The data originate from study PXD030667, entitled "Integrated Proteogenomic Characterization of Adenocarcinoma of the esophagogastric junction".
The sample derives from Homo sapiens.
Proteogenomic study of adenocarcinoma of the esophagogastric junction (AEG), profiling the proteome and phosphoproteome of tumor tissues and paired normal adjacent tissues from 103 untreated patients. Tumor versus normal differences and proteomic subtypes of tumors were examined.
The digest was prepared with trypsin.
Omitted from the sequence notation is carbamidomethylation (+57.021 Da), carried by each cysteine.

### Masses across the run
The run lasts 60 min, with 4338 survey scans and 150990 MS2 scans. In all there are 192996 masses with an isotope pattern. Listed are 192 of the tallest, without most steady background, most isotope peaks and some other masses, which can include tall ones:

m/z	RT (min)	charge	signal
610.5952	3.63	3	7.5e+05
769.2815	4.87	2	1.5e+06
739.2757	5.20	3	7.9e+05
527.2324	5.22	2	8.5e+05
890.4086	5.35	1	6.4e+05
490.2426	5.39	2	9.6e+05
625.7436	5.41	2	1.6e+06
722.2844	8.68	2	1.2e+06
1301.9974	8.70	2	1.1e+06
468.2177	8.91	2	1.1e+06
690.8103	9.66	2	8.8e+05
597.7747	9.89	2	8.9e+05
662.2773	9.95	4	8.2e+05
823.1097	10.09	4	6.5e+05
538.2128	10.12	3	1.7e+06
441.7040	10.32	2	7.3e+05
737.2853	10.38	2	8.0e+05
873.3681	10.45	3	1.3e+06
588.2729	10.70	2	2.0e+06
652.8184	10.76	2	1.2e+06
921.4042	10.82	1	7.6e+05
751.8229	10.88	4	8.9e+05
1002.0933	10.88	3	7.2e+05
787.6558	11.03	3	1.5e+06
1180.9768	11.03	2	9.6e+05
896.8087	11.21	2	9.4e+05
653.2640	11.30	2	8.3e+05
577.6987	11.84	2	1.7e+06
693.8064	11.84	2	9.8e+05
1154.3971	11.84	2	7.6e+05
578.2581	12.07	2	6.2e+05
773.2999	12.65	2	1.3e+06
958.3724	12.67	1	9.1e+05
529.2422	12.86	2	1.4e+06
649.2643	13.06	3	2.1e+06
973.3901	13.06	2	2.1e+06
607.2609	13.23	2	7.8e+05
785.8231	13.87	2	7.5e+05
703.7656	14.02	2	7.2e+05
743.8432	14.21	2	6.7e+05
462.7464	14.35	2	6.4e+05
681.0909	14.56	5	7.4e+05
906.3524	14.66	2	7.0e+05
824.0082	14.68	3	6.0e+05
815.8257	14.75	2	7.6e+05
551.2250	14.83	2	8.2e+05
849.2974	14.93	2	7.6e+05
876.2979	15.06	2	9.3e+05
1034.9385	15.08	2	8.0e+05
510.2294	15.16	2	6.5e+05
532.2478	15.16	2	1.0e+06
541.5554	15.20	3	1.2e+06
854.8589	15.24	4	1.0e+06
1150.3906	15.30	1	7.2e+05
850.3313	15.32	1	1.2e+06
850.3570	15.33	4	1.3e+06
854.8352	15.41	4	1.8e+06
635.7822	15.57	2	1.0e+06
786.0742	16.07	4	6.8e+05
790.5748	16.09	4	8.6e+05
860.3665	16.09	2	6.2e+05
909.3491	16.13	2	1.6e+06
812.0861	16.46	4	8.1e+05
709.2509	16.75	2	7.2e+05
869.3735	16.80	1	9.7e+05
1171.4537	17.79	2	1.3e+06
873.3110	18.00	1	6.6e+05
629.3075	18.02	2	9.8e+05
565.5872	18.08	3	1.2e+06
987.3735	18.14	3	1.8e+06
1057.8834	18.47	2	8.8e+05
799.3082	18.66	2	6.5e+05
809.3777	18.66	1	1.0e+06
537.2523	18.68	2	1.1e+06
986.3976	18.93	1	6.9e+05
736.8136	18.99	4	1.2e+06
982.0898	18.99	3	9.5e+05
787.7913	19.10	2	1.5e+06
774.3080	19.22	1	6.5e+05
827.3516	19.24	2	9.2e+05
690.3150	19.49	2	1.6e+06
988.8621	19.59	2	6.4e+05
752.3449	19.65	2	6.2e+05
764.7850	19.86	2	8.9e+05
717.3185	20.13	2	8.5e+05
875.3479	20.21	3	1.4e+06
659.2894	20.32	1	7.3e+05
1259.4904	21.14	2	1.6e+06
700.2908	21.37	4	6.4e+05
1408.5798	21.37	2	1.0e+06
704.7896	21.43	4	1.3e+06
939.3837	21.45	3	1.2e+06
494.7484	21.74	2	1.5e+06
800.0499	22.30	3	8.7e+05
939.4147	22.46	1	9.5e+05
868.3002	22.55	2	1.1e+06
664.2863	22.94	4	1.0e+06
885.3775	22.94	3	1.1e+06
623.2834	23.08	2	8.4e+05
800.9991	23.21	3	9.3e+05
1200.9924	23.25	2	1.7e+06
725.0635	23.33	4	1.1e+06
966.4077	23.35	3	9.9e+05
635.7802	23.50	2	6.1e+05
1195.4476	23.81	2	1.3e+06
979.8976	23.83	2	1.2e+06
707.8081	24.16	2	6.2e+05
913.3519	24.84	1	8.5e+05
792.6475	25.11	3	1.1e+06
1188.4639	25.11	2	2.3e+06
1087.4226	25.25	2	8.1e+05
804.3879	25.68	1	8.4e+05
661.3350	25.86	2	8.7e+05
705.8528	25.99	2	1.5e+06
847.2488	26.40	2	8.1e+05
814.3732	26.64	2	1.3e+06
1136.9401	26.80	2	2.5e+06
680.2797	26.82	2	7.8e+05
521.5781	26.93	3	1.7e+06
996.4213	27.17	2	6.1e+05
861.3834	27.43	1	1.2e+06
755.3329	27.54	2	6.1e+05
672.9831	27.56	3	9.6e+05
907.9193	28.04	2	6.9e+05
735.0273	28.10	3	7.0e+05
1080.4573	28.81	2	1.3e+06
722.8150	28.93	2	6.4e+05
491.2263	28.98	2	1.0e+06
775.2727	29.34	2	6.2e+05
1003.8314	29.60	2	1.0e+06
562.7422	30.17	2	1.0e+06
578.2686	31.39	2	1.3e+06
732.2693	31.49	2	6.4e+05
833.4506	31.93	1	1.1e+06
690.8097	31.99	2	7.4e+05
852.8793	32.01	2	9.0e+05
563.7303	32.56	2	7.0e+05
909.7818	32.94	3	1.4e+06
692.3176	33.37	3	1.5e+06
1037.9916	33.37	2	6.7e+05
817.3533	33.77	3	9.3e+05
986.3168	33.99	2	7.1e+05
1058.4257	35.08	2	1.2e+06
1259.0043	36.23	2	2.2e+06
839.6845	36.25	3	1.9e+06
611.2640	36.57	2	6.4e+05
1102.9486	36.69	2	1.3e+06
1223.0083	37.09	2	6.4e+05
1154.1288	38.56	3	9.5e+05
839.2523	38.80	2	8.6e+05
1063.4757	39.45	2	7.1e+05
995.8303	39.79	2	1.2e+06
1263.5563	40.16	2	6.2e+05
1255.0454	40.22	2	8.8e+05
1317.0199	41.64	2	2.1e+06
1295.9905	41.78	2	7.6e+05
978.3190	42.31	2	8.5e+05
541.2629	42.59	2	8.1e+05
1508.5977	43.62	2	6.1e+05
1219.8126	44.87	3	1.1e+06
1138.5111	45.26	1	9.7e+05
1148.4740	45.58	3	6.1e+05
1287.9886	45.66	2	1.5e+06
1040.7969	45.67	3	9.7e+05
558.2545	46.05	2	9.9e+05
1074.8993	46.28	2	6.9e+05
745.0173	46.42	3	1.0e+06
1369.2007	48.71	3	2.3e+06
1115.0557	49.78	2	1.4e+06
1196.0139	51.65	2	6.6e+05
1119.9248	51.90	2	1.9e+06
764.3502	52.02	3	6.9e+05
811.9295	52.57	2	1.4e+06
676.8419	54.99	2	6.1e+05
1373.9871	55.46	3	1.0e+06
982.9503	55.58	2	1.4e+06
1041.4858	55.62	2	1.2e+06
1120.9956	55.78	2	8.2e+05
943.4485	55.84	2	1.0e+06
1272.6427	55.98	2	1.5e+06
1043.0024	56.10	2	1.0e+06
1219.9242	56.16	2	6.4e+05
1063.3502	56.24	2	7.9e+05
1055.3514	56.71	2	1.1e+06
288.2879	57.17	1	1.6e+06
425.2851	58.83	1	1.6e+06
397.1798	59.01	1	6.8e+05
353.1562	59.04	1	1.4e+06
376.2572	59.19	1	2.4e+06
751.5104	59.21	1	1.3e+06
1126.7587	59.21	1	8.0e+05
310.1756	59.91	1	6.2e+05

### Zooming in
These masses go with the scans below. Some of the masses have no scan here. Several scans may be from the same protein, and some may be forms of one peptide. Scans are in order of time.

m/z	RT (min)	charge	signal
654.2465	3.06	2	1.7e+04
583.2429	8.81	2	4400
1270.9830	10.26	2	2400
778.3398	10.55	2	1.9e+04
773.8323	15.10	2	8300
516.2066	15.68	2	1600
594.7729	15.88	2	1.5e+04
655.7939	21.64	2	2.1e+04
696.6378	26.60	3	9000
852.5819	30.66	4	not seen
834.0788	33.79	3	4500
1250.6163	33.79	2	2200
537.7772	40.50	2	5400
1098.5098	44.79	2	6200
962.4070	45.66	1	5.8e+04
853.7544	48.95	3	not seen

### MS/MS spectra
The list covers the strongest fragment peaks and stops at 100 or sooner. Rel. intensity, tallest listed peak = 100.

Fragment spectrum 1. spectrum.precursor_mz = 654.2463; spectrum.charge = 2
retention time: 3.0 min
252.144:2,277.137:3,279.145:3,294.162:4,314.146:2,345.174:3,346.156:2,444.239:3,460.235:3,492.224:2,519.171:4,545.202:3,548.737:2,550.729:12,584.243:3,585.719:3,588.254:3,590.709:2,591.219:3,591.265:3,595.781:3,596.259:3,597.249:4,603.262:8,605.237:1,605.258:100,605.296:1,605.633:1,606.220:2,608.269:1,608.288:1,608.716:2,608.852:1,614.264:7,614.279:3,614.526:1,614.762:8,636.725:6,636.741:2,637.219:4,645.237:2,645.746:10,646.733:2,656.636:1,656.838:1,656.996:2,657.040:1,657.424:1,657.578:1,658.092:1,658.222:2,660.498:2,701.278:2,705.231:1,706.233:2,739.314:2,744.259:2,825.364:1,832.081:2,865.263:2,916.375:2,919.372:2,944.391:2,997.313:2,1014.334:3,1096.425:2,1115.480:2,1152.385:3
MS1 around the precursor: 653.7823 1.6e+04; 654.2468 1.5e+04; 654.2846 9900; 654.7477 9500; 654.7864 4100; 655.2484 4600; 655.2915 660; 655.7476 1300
Interpretation: HRS[Phospho]EDCGGGPR
ID confidence: 99%
Peak annotations: 277.137 b2-NH3 | 294.162 b2 | 492.224 b4-H3PO4 | 585.719 y10++ | 603.262 y6 | 605.258 p-H3PO4++ | 645.237 p-H2O++ | 705.231 b5 | 865.263 b6 | 997.313 y9-NH3 | 1014.334 y9

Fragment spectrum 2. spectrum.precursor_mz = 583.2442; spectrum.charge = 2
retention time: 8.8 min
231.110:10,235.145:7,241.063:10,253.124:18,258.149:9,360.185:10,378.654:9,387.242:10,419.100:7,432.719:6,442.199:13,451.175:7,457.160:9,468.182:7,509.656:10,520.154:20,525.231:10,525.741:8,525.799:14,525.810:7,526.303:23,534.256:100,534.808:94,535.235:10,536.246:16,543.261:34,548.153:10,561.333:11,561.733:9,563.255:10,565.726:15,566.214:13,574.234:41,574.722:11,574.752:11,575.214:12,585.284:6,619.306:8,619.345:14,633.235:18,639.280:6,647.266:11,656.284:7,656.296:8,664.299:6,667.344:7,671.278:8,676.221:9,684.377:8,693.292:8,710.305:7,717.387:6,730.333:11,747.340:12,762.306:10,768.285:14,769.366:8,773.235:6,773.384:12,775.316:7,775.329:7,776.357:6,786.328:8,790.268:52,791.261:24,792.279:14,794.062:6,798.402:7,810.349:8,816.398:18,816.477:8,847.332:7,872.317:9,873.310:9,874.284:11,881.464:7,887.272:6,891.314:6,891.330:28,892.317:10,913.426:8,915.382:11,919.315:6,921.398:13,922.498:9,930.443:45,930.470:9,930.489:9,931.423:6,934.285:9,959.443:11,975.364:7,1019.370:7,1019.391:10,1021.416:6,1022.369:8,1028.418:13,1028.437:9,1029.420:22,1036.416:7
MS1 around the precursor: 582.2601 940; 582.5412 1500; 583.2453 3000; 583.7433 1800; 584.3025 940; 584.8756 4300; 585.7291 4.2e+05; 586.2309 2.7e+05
Interpretation: HNS[Phospho]ELETQK
ID confidence: 80%
Close rivals: HNSELET[Phospho]QK (20%)
Peak annotations, assuming the first: 258.149 y2-NH3 | 534.256 p-H3PO4++ | 548.153 b4 | 563.255 b5-H3PO4 | 873.310 b7-H2O | 891.330 b7 | 930.470 y8-H3PO4 | 1019.391 b8 | 1028.437 y8

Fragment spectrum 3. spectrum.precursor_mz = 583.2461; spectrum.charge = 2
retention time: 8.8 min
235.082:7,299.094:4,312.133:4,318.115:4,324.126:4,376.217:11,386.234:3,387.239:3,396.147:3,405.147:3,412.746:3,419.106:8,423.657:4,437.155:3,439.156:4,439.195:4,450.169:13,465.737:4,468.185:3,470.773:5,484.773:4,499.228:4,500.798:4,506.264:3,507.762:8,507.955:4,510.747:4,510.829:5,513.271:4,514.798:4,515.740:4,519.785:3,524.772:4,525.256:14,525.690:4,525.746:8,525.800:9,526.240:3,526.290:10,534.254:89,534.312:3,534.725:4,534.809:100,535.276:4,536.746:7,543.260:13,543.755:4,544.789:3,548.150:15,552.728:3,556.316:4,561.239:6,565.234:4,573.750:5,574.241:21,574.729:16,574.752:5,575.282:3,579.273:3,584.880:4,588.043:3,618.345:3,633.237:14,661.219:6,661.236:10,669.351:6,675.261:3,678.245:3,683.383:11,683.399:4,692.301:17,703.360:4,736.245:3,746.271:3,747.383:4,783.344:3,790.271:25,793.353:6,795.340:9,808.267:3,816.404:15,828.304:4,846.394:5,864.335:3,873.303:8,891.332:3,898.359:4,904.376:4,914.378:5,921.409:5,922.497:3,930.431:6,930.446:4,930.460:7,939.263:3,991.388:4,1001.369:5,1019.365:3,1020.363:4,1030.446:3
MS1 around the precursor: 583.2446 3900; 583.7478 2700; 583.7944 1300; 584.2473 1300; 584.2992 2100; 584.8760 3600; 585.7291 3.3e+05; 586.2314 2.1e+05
Interpretation: HNS[Phospho]ELETQK
ID confidence: 99%
Peak annotations: 235.082 b2-NH3 | 376.217 y3 | 419.106 b3 | 437.155 b7-H2O++ | 450.169 b4-H3PO4 | 465.737 y8-H3PO4++ | 534.254 p-H3PO4++ | 548.150 b4 | 574.241 p-H2O++ | 574.729 p-NH3++ | 618.345 y5 | 633.237 a5 | 661.236 b5 | 692.301 b6-H3PO4 | 747.383 y6 | 790.271 b6 | 793.353 b7-H3PO4 | 816.404 y7-H3PO4 | 873.303 b7-H2O | 891.332 b7 | 914.378 y7 | 921.409 b8-H3PO4 | 930.446 y8-H3PO4 | 991.388 a8 | 1001.369 b8-H2O | 1019.365 b8 | 1020.363 b8 isotope

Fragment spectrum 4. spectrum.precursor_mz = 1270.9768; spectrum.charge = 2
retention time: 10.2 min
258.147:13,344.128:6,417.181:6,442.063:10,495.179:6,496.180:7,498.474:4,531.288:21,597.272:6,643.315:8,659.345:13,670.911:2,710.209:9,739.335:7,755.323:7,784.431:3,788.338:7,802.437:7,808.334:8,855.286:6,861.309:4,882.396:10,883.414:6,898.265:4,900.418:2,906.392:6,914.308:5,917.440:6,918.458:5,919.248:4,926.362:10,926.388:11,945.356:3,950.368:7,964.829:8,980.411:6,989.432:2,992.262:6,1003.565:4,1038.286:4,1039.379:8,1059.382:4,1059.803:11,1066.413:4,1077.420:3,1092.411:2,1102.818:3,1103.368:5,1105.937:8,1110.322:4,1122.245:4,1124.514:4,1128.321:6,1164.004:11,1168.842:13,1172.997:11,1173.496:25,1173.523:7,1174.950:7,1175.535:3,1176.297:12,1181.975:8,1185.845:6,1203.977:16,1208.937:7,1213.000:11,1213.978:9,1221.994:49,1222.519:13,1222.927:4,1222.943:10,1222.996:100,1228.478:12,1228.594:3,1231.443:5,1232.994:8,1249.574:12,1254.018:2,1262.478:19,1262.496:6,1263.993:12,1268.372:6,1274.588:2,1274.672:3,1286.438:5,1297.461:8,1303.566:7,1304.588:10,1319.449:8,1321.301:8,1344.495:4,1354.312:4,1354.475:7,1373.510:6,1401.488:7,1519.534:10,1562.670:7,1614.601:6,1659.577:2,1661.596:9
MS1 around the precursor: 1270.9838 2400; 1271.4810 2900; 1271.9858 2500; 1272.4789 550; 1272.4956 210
Interpretation: S[Phospho]ASNGSKT[Phospho]DTEEEEEQQQQQK
ID confidence: 25%
Close rivals: S[Phospho]ASNGSKTDT[Phospho]EEEEEQQQQQK (15%); S[Phospho]ASNGS[Phospho]KTDTEEEEEQQQQQK (10%); S[Phospho]AS[Phospho]NGSKTDTEEEEEQQQQQK (5%)
Peak annotations, assuming the first: 258.147 y2-NH3 | 531.288 y4 | 659.345 y5 | 1221.994 p-H3PO4++ | 1262.478 p-NH3++ | 1303.566 y10

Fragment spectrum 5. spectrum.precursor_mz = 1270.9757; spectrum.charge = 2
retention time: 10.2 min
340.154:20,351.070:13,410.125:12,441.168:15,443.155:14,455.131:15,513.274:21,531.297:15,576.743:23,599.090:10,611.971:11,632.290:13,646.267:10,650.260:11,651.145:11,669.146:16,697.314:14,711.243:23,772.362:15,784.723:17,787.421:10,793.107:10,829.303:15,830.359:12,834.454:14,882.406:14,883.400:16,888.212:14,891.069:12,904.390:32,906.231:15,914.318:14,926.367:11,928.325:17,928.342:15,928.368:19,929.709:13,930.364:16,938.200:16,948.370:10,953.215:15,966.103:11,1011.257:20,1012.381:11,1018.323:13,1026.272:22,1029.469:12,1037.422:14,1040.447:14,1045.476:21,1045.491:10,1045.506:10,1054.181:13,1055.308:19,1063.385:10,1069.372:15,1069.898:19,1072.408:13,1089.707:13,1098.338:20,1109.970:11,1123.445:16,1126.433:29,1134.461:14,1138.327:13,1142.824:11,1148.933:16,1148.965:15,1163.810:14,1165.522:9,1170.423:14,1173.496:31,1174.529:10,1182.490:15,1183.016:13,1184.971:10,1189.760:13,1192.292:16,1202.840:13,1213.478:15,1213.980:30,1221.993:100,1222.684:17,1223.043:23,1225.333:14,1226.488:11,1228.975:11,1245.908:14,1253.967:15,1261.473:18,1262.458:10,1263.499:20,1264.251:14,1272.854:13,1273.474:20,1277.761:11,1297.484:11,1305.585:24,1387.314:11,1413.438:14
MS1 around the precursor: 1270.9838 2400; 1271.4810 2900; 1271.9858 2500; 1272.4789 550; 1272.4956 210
Interpretation: S[Phospho]ASNGSKTDT[Phospho]EEEEEQQQQQK
ID confidence: 75%
Peak annotations: 531.297 y4 | 787.421 y6 | 830.359 b9-H3PO4 | 928.342 b9 | 1045.491 y8 | 1148.933 b20-H3PO4++ | 1174.529 y9 | 1221.993 p-H3PO4++ | 1262.458 p-NH3++

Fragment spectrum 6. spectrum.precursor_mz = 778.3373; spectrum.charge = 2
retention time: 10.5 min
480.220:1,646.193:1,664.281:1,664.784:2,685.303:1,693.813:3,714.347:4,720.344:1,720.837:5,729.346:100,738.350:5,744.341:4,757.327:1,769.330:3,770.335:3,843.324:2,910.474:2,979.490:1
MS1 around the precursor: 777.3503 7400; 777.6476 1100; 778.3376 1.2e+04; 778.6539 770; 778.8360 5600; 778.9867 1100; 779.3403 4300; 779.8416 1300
Interpretation: VEQNSRPVS[Phospho]CSGR
ID confidence: 65%
Close rivals: VEQNSRPVSCS[Phospho]GR (25%)
Peak annotations, assuming the first: 646.193 y5 | 664.281 y11++ | 664.784 y11++ isotope | 714.347 b6 | 729.346 p-H3PO4++ | 744.341 y7-H3PO4 | 769.330 p-H2O++ | 910.474 b8 | 979.490 b9-H3PO4

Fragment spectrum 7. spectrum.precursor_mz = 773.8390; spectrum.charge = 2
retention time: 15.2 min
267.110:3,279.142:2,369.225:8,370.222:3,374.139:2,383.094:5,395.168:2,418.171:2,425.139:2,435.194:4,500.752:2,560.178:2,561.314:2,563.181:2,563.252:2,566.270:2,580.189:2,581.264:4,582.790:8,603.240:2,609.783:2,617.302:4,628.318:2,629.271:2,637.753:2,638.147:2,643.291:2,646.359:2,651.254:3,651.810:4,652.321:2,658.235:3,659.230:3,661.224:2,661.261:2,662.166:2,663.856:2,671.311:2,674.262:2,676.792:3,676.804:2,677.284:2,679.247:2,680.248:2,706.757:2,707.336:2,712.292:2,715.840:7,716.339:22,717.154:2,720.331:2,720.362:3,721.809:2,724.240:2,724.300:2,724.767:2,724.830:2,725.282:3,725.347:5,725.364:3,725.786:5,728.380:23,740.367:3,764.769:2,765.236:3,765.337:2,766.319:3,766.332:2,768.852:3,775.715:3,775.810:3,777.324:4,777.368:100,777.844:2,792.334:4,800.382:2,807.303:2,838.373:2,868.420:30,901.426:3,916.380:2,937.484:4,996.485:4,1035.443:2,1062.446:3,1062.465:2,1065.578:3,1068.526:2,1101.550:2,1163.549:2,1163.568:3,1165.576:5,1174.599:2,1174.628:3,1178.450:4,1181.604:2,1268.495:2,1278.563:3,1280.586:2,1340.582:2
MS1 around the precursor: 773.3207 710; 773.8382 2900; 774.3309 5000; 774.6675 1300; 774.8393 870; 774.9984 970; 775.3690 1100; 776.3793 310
Interpretation: AGSS[Phospho]PAQGAQNEPPR
ID confidence: 85%
Peak annotations: 369.225 y3 | 383.094 b4 | 581.264 b7-H3PO4 | 582.790 y11++ | 617.302 y12-H3PO4++ | 679.247 b7 | 740.367 y6 | 807.303 b9 | 868.420 y8 | 996.485 y9 | 1178.450 b12

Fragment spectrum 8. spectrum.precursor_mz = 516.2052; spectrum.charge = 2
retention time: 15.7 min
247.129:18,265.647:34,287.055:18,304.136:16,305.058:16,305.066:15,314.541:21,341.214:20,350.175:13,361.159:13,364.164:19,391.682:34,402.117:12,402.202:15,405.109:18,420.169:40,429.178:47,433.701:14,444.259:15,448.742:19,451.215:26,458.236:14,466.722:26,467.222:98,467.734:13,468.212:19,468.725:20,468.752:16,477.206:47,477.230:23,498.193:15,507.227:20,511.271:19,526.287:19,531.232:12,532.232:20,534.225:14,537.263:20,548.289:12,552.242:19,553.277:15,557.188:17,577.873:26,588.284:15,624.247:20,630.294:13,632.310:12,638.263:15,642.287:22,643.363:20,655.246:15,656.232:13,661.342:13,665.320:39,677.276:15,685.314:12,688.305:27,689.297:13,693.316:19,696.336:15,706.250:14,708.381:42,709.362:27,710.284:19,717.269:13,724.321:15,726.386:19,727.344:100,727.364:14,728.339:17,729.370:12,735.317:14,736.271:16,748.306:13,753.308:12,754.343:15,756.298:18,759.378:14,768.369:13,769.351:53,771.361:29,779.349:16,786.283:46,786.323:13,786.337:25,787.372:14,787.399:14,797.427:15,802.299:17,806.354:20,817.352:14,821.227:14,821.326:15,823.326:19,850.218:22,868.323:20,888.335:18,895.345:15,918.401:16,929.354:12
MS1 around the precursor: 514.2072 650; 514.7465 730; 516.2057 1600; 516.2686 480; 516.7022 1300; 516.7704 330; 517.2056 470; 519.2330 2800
Interpretation: no reliable match

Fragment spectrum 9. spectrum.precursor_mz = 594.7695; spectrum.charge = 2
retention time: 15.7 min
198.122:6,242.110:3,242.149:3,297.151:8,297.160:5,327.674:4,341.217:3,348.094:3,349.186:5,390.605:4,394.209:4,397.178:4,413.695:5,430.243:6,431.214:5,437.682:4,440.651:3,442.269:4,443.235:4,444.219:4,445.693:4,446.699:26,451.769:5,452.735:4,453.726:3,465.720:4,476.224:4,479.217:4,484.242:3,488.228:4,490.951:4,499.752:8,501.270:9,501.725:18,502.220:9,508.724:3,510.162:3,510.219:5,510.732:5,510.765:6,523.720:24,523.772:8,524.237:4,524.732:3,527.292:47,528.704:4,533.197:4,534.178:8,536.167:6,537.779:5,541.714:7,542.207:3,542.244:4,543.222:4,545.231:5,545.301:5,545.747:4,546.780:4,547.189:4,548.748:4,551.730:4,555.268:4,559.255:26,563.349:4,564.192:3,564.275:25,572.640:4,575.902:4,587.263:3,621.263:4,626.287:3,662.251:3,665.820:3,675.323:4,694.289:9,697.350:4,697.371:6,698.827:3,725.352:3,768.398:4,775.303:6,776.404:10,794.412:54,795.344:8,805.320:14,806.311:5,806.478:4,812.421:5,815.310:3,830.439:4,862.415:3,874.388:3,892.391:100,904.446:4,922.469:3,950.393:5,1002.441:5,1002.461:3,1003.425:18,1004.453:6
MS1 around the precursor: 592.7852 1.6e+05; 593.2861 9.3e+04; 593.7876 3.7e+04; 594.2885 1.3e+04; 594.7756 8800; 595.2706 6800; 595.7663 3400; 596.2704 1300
Interpretation: APQPTS[Phospho]PPASR
ID confidence: 98%
Peak annotations: 297.160 b3 | 349.186 y7-H3PO4++ | 394.209 b4 | 430.243 y4 | 446.699 y8++ | 501.725 y9-H2O++ | 502.220 y9-NH3++ | 510.732 y9++ | 527.292 y5 | 559.255 y10++ | 564.275 b6-H3PO4 | 662.251 b6 | 694.289 y6 | 697.371 y7-H3PO4 | 794.412 y8-H3PO4 | 795.344 y7 | 874.388 y8-H2O | 892.391 y8 | 922.469 y9-H3PO4 | 1002.441 y9-H2O | 1003.425 y9-NH3

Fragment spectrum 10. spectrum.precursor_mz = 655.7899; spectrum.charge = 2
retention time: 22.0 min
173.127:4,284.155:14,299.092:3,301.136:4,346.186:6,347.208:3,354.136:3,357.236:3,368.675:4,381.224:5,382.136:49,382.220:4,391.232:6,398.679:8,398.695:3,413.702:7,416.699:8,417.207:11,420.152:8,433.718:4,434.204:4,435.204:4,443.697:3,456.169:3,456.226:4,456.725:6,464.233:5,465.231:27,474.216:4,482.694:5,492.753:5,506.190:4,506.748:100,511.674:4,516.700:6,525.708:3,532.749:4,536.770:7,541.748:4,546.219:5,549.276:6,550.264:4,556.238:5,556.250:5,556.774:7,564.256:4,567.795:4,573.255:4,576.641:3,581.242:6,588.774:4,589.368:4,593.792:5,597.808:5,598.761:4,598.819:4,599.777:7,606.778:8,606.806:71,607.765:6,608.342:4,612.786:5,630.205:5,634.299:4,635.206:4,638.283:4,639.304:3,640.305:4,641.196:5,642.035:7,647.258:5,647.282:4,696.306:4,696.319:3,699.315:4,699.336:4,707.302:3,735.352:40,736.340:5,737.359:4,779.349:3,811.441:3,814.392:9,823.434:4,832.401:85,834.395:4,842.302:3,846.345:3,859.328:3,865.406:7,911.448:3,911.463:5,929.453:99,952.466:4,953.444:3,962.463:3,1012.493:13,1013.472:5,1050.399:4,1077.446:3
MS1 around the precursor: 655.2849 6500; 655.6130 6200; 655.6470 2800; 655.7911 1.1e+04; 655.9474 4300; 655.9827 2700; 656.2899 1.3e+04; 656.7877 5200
Interpretation: SLT[Phospho]PPPSSTESK
ID confidence: 90%
Peak annotations: 173.127 a2 | 382.136 b3 | 456.226 y9-H2O++ | 464.233 y4 | 465.231 y9++ | 506.748 y10-H3PO4++ | 606.806 p-H3PO4++ | 647.282 p-NH3++ | 735.352 y7 | 814.392 y8-H2O | 832.401 y8 | 911.448 y9-H2O | 929.453 y9 | 1012.493 y10-H3PO4 | 1077.446 b10

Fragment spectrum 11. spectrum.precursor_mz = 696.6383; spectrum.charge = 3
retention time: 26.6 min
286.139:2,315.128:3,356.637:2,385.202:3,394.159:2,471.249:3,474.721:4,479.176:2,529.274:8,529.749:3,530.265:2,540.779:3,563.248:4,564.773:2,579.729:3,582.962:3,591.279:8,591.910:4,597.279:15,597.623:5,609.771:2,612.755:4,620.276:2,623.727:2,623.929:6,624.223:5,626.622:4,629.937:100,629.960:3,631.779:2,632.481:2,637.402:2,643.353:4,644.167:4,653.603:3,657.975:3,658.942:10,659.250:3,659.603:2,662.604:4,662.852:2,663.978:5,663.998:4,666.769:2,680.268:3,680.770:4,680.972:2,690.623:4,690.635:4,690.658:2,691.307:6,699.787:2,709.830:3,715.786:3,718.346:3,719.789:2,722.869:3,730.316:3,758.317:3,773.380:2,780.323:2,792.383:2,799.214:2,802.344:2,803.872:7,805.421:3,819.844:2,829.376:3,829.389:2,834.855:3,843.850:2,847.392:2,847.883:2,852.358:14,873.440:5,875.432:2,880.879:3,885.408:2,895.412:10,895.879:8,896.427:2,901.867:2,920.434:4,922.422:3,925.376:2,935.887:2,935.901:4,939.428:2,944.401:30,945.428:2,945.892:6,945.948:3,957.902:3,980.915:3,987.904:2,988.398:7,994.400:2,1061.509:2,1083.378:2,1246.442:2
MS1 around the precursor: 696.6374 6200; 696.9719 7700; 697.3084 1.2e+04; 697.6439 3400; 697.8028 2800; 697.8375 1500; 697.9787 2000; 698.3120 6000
Interpretation: LSPSTSGPHS[Phospho]HDYLPQER
ID confidence: 80%
Close rivals: LSPSTSGPHSHDY[Phospho]LPQER (20%)
Peak annotations, assuming the first: 286.139 internal PST | 385.202 b4 | 529.274 y4 | 612.755 y9++ | 629.937 y16+++ | 658.942 y17+++ | 663.978 p-H3PO4+++ | 690.635 p-H2O+++ | 758.317 y12++ | 780.323 b14++ | 805.421 y6 | 819.844 b15-H2O++ | 843.850 y14-NH3++ | 852.358 y14++ | 895.412 y16-H3PO4++ | 895.879 y15++ | 920.434 y7 | 935.887 y16-NH3++ | 944.401 y16++ | 987.904 y17++

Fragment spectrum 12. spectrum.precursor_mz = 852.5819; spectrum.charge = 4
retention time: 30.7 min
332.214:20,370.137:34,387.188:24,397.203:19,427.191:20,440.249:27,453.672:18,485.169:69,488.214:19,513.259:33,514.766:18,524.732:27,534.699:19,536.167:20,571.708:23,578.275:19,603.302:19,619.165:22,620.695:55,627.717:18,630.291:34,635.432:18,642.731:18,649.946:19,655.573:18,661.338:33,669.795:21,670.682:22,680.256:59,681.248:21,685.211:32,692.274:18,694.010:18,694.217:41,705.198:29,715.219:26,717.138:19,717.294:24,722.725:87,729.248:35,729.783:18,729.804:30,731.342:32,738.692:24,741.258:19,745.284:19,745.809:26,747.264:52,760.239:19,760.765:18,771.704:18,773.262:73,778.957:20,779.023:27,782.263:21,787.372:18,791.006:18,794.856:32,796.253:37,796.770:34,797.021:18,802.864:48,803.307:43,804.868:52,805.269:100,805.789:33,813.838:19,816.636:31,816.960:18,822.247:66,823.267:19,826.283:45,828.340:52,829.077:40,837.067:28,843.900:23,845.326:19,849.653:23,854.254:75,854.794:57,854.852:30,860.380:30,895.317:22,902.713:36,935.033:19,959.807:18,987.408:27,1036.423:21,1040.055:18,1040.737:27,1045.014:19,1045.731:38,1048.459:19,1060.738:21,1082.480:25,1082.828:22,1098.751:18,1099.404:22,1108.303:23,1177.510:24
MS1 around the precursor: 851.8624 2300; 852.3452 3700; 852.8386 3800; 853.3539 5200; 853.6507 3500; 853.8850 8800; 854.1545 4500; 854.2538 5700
Interpretation: LCEDSTSSRPCS[Phospho]WHMGQMESTETSSSGHR
ID confidence: 45%
Close rivals: LCEDS[Phospho]TSSRPCSWHMGQMESTETSSSGHR (15%); LCEDSTSS[Phospho]RPCSWHMGQMESTETSSSGHR (10%); LCEDSTS[Phospho]SRPCSWHMGQMESTETSSSGHR (10%)
Peak annotations, assuming the first: 524.732 y10++ | 630.291 y6 | 649.946 y17+++ | 731.342 y7 | 860.380 y8 | 935.033 y24+++ | 1036.423 b9 | 1048.459 y10 | 1098.751 y28+++ | 1177.510 y11

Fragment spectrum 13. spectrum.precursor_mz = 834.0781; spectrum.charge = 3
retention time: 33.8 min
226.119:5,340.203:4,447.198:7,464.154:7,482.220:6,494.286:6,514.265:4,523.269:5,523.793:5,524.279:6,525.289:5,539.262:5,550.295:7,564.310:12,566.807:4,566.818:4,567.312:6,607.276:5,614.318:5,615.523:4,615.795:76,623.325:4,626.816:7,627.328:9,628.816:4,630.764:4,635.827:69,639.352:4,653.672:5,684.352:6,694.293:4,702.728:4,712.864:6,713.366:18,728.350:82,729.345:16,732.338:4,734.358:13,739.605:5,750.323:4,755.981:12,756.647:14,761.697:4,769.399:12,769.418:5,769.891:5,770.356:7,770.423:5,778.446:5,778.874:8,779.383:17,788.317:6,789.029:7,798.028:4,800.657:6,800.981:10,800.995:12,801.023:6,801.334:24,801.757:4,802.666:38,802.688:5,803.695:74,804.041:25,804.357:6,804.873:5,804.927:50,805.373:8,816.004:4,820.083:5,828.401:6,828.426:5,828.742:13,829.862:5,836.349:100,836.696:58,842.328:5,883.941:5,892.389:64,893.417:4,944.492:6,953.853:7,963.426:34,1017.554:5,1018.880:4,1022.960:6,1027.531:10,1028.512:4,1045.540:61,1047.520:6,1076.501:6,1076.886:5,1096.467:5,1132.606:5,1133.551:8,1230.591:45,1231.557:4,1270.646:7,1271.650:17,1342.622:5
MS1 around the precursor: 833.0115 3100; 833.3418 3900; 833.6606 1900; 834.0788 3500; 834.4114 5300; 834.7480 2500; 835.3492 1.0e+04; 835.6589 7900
Interpretation: APQAGAHTPLTPQPGLAPQQQS[Phospho]PK
ID confidence: 90%
Peak annotations: 226.119 internal PQ | 482.220 y8++ | 514.265 b11-H2O++ | 523.269 b11++ | 564.310 internal PQPGLA | 566.807 y11-H3PO4++ | 607.276 y11-NH3++ | 615.795 y11++ | 626.816 b13-H2O++ | 635.827 b13++ | 684.352 b14++ | 712.864 b15++ | 728.350 y13++ | 734.358 b8 | 770.356 y14-NH3++ | 778.874 y14++ | 804.927 b17++ | 828.401 p-NH3+++ | 828.742 p-NH3+++ isotope | 883.941 y16++ | 892.389 y7 | 944.492 b10 | 963.426 y8 | 1027.531 b11-H2O | 1028.512 b11-NH3 | 1045.540 b11 | 1076.501 y9 | 1132.606 y11-H3PO4 | 1230.591 y11 | 1270.646 b13

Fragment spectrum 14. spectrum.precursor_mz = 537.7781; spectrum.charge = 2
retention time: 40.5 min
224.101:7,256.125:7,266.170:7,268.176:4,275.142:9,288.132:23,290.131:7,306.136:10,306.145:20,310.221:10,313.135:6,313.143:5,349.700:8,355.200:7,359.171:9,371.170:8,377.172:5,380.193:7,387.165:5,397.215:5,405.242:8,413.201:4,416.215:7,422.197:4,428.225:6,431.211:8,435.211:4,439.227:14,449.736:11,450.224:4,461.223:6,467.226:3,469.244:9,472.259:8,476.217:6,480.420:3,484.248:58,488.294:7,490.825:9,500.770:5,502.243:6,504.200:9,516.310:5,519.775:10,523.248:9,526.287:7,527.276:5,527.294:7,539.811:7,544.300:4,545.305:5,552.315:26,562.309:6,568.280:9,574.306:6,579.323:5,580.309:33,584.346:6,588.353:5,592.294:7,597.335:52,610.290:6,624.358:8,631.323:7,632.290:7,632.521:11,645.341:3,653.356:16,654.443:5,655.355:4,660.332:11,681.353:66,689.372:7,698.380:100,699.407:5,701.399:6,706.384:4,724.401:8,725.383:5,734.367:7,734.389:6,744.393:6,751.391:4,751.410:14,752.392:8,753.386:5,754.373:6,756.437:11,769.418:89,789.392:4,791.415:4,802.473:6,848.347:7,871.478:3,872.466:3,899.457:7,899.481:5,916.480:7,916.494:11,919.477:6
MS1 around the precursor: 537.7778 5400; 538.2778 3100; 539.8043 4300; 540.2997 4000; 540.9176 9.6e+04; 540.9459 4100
Interpretation: no reliable match

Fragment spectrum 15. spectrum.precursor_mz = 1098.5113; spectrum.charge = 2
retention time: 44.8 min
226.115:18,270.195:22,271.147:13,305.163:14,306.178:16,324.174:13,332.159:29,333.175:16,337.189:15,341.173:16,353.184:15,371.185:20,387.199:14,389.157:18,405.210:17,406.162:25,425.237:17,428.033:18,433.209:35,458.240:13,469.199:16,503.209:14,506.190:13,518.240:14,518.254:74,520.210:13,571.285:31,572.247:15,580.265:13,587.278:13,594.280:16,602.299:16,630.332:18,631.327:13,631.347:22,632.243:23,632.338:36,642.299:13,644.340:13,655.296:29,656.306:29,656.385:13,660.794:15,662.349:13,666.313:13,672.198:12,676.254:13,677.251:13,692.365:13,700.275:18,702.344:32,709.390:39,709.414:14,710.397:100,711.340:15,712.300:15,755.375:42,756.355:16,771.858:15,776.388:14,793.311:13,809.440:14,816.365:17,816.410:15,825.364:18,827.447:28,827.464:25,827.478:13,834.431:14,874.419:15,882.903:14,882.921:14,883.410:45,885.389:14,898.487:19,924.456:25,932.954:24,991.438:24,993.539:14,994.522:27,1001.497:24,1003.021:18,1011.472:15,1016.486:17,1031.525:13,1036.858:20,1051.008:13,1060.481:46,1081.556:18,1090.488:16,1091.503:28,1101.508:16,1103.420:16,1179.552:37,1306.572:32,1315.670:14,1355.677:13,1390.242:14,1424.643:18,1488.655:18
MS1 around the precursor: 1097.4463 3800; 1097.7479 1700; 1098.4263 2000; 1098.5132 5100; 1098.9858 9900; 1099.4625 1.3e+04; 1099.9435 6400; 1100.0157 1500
Interpretation: no reliable match

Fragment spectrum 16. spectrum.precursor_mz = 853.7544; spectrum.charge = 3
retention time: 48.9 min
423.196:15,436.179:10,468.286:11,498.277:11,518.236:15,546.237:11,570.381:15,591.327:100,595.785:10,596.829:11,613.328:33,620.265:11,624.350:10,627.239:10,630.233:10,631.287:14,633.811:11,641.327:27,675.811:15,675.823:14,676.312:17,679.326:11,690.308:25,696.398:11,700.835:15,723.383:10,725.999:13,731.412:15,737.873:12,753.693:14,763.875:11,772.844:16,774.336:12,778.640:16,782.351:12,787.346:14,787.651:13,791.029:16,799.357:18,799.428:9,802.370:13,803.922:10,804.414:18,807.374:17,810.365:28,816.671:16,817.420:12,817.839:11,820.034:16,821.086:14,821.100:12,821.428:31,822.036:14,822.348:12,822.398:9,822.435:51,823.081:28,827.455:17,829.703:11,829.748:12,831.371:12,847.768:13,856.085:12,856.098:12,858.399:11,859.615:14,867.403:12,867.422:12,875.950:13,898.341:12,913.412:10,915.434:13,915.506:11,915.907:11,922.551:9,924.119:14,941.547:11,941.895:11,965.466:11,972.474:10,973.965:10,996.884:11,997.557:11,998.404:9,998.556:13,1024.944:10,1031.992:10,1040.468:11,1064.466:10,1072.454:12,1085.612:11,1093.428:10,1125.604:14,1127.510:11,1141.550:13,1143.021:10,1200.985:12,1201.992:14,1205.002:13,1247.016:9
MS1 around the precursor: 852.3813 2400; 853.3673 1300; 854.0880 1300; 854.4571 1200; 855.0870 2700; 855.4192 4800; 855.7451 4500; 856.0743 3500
Interpretation: AMLSEQNRAS[Phospho]PLPSGLLTPPQSGK
ID confidence: 85%
Peak annotations: 591.327 y12++ | 613.328 y6 | 696.398 y14++ | 772.844 b14-H2O++ | 774.336 b7 | 810.365 b15++ | 821.100 p-H3PO4+++ | 821.428 p-H3PO4+++ isotope | 827.455 y8 | 847.768 p-H2O+++ | 858.399 b16-NH3++ | 913.412 b8-NH3 | 922.551 y9-H2O | 965.466 b18-NH3++ | 973.965 b18++ | 997.557 y10 | 998.556 y10 isotope

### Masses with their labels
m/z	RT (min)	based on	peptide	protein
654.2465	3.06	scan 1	HRS[Phospho]EDCGGGPR	TCF20
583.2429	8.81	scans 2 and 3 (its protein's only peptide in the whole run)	HNS[Phospho]ELETQK	MYO5C (rests on one peptide)
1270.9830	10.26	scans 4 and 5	S[Phospho]ASNGSKTDT[Phospho]EEEEEQQQQQK (uncertain)	TCF20, if the peptide is right
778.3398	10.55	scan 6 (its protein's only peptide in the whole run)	VEQNSRPVS[Phospho]CSGR (site uncertain)	WASL (rests on one peptide)
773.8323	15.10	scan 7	AGSS[Phospho]PAQGAQNEPPR	TCF20
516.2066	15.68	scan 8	unknown	-
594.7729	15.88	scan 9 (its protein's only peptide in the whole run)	APQPTS[Phospho]PPASR	DTX2 (rests on one peptide)
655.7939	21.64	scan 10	SLT[Phospho]PPPSSTESK	TCF20
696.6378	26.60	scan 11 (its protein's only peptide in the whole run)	LSPSTSGPHS[Phospho]HDYLPQER (site uncertain)	MOV10 (rests on one peptide)
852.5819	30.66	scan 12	LCEDSTSSRPCS[Phospho]WHMGQMESTETSSSGHR (site uncertain)	PLEKHG1
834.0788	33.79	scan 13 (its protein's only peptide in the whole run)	APQAGAHTPLTPQPGLAPQQQS[Phospho]PK	GARRE1 (rests on one peptide)
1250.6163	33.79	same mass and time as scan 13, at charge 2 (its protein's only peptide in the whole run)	APQAGAHTPLTPQPGLAPQQQS[Phospho]PK	GARRE1 (rests on one peptide)
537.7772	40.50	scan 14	unknown	-
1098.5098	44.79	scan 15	unknown	-
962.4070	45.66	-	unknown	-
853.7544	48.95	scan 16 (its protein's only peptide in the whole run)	AMLSEQNRAS[Phospho]PLPSGLLTPPQSGK	CCNE1 (rests on one peptide)

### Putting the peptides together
- Scans 1, 7 and 10: 3 peptides of Transcription factor 20 (TCF20, Q9UGU0). These scans cover residues 556-570, 1669-1680 and 1790-1800 of its 1960 residues. Scans 4 and 5 may belong here too.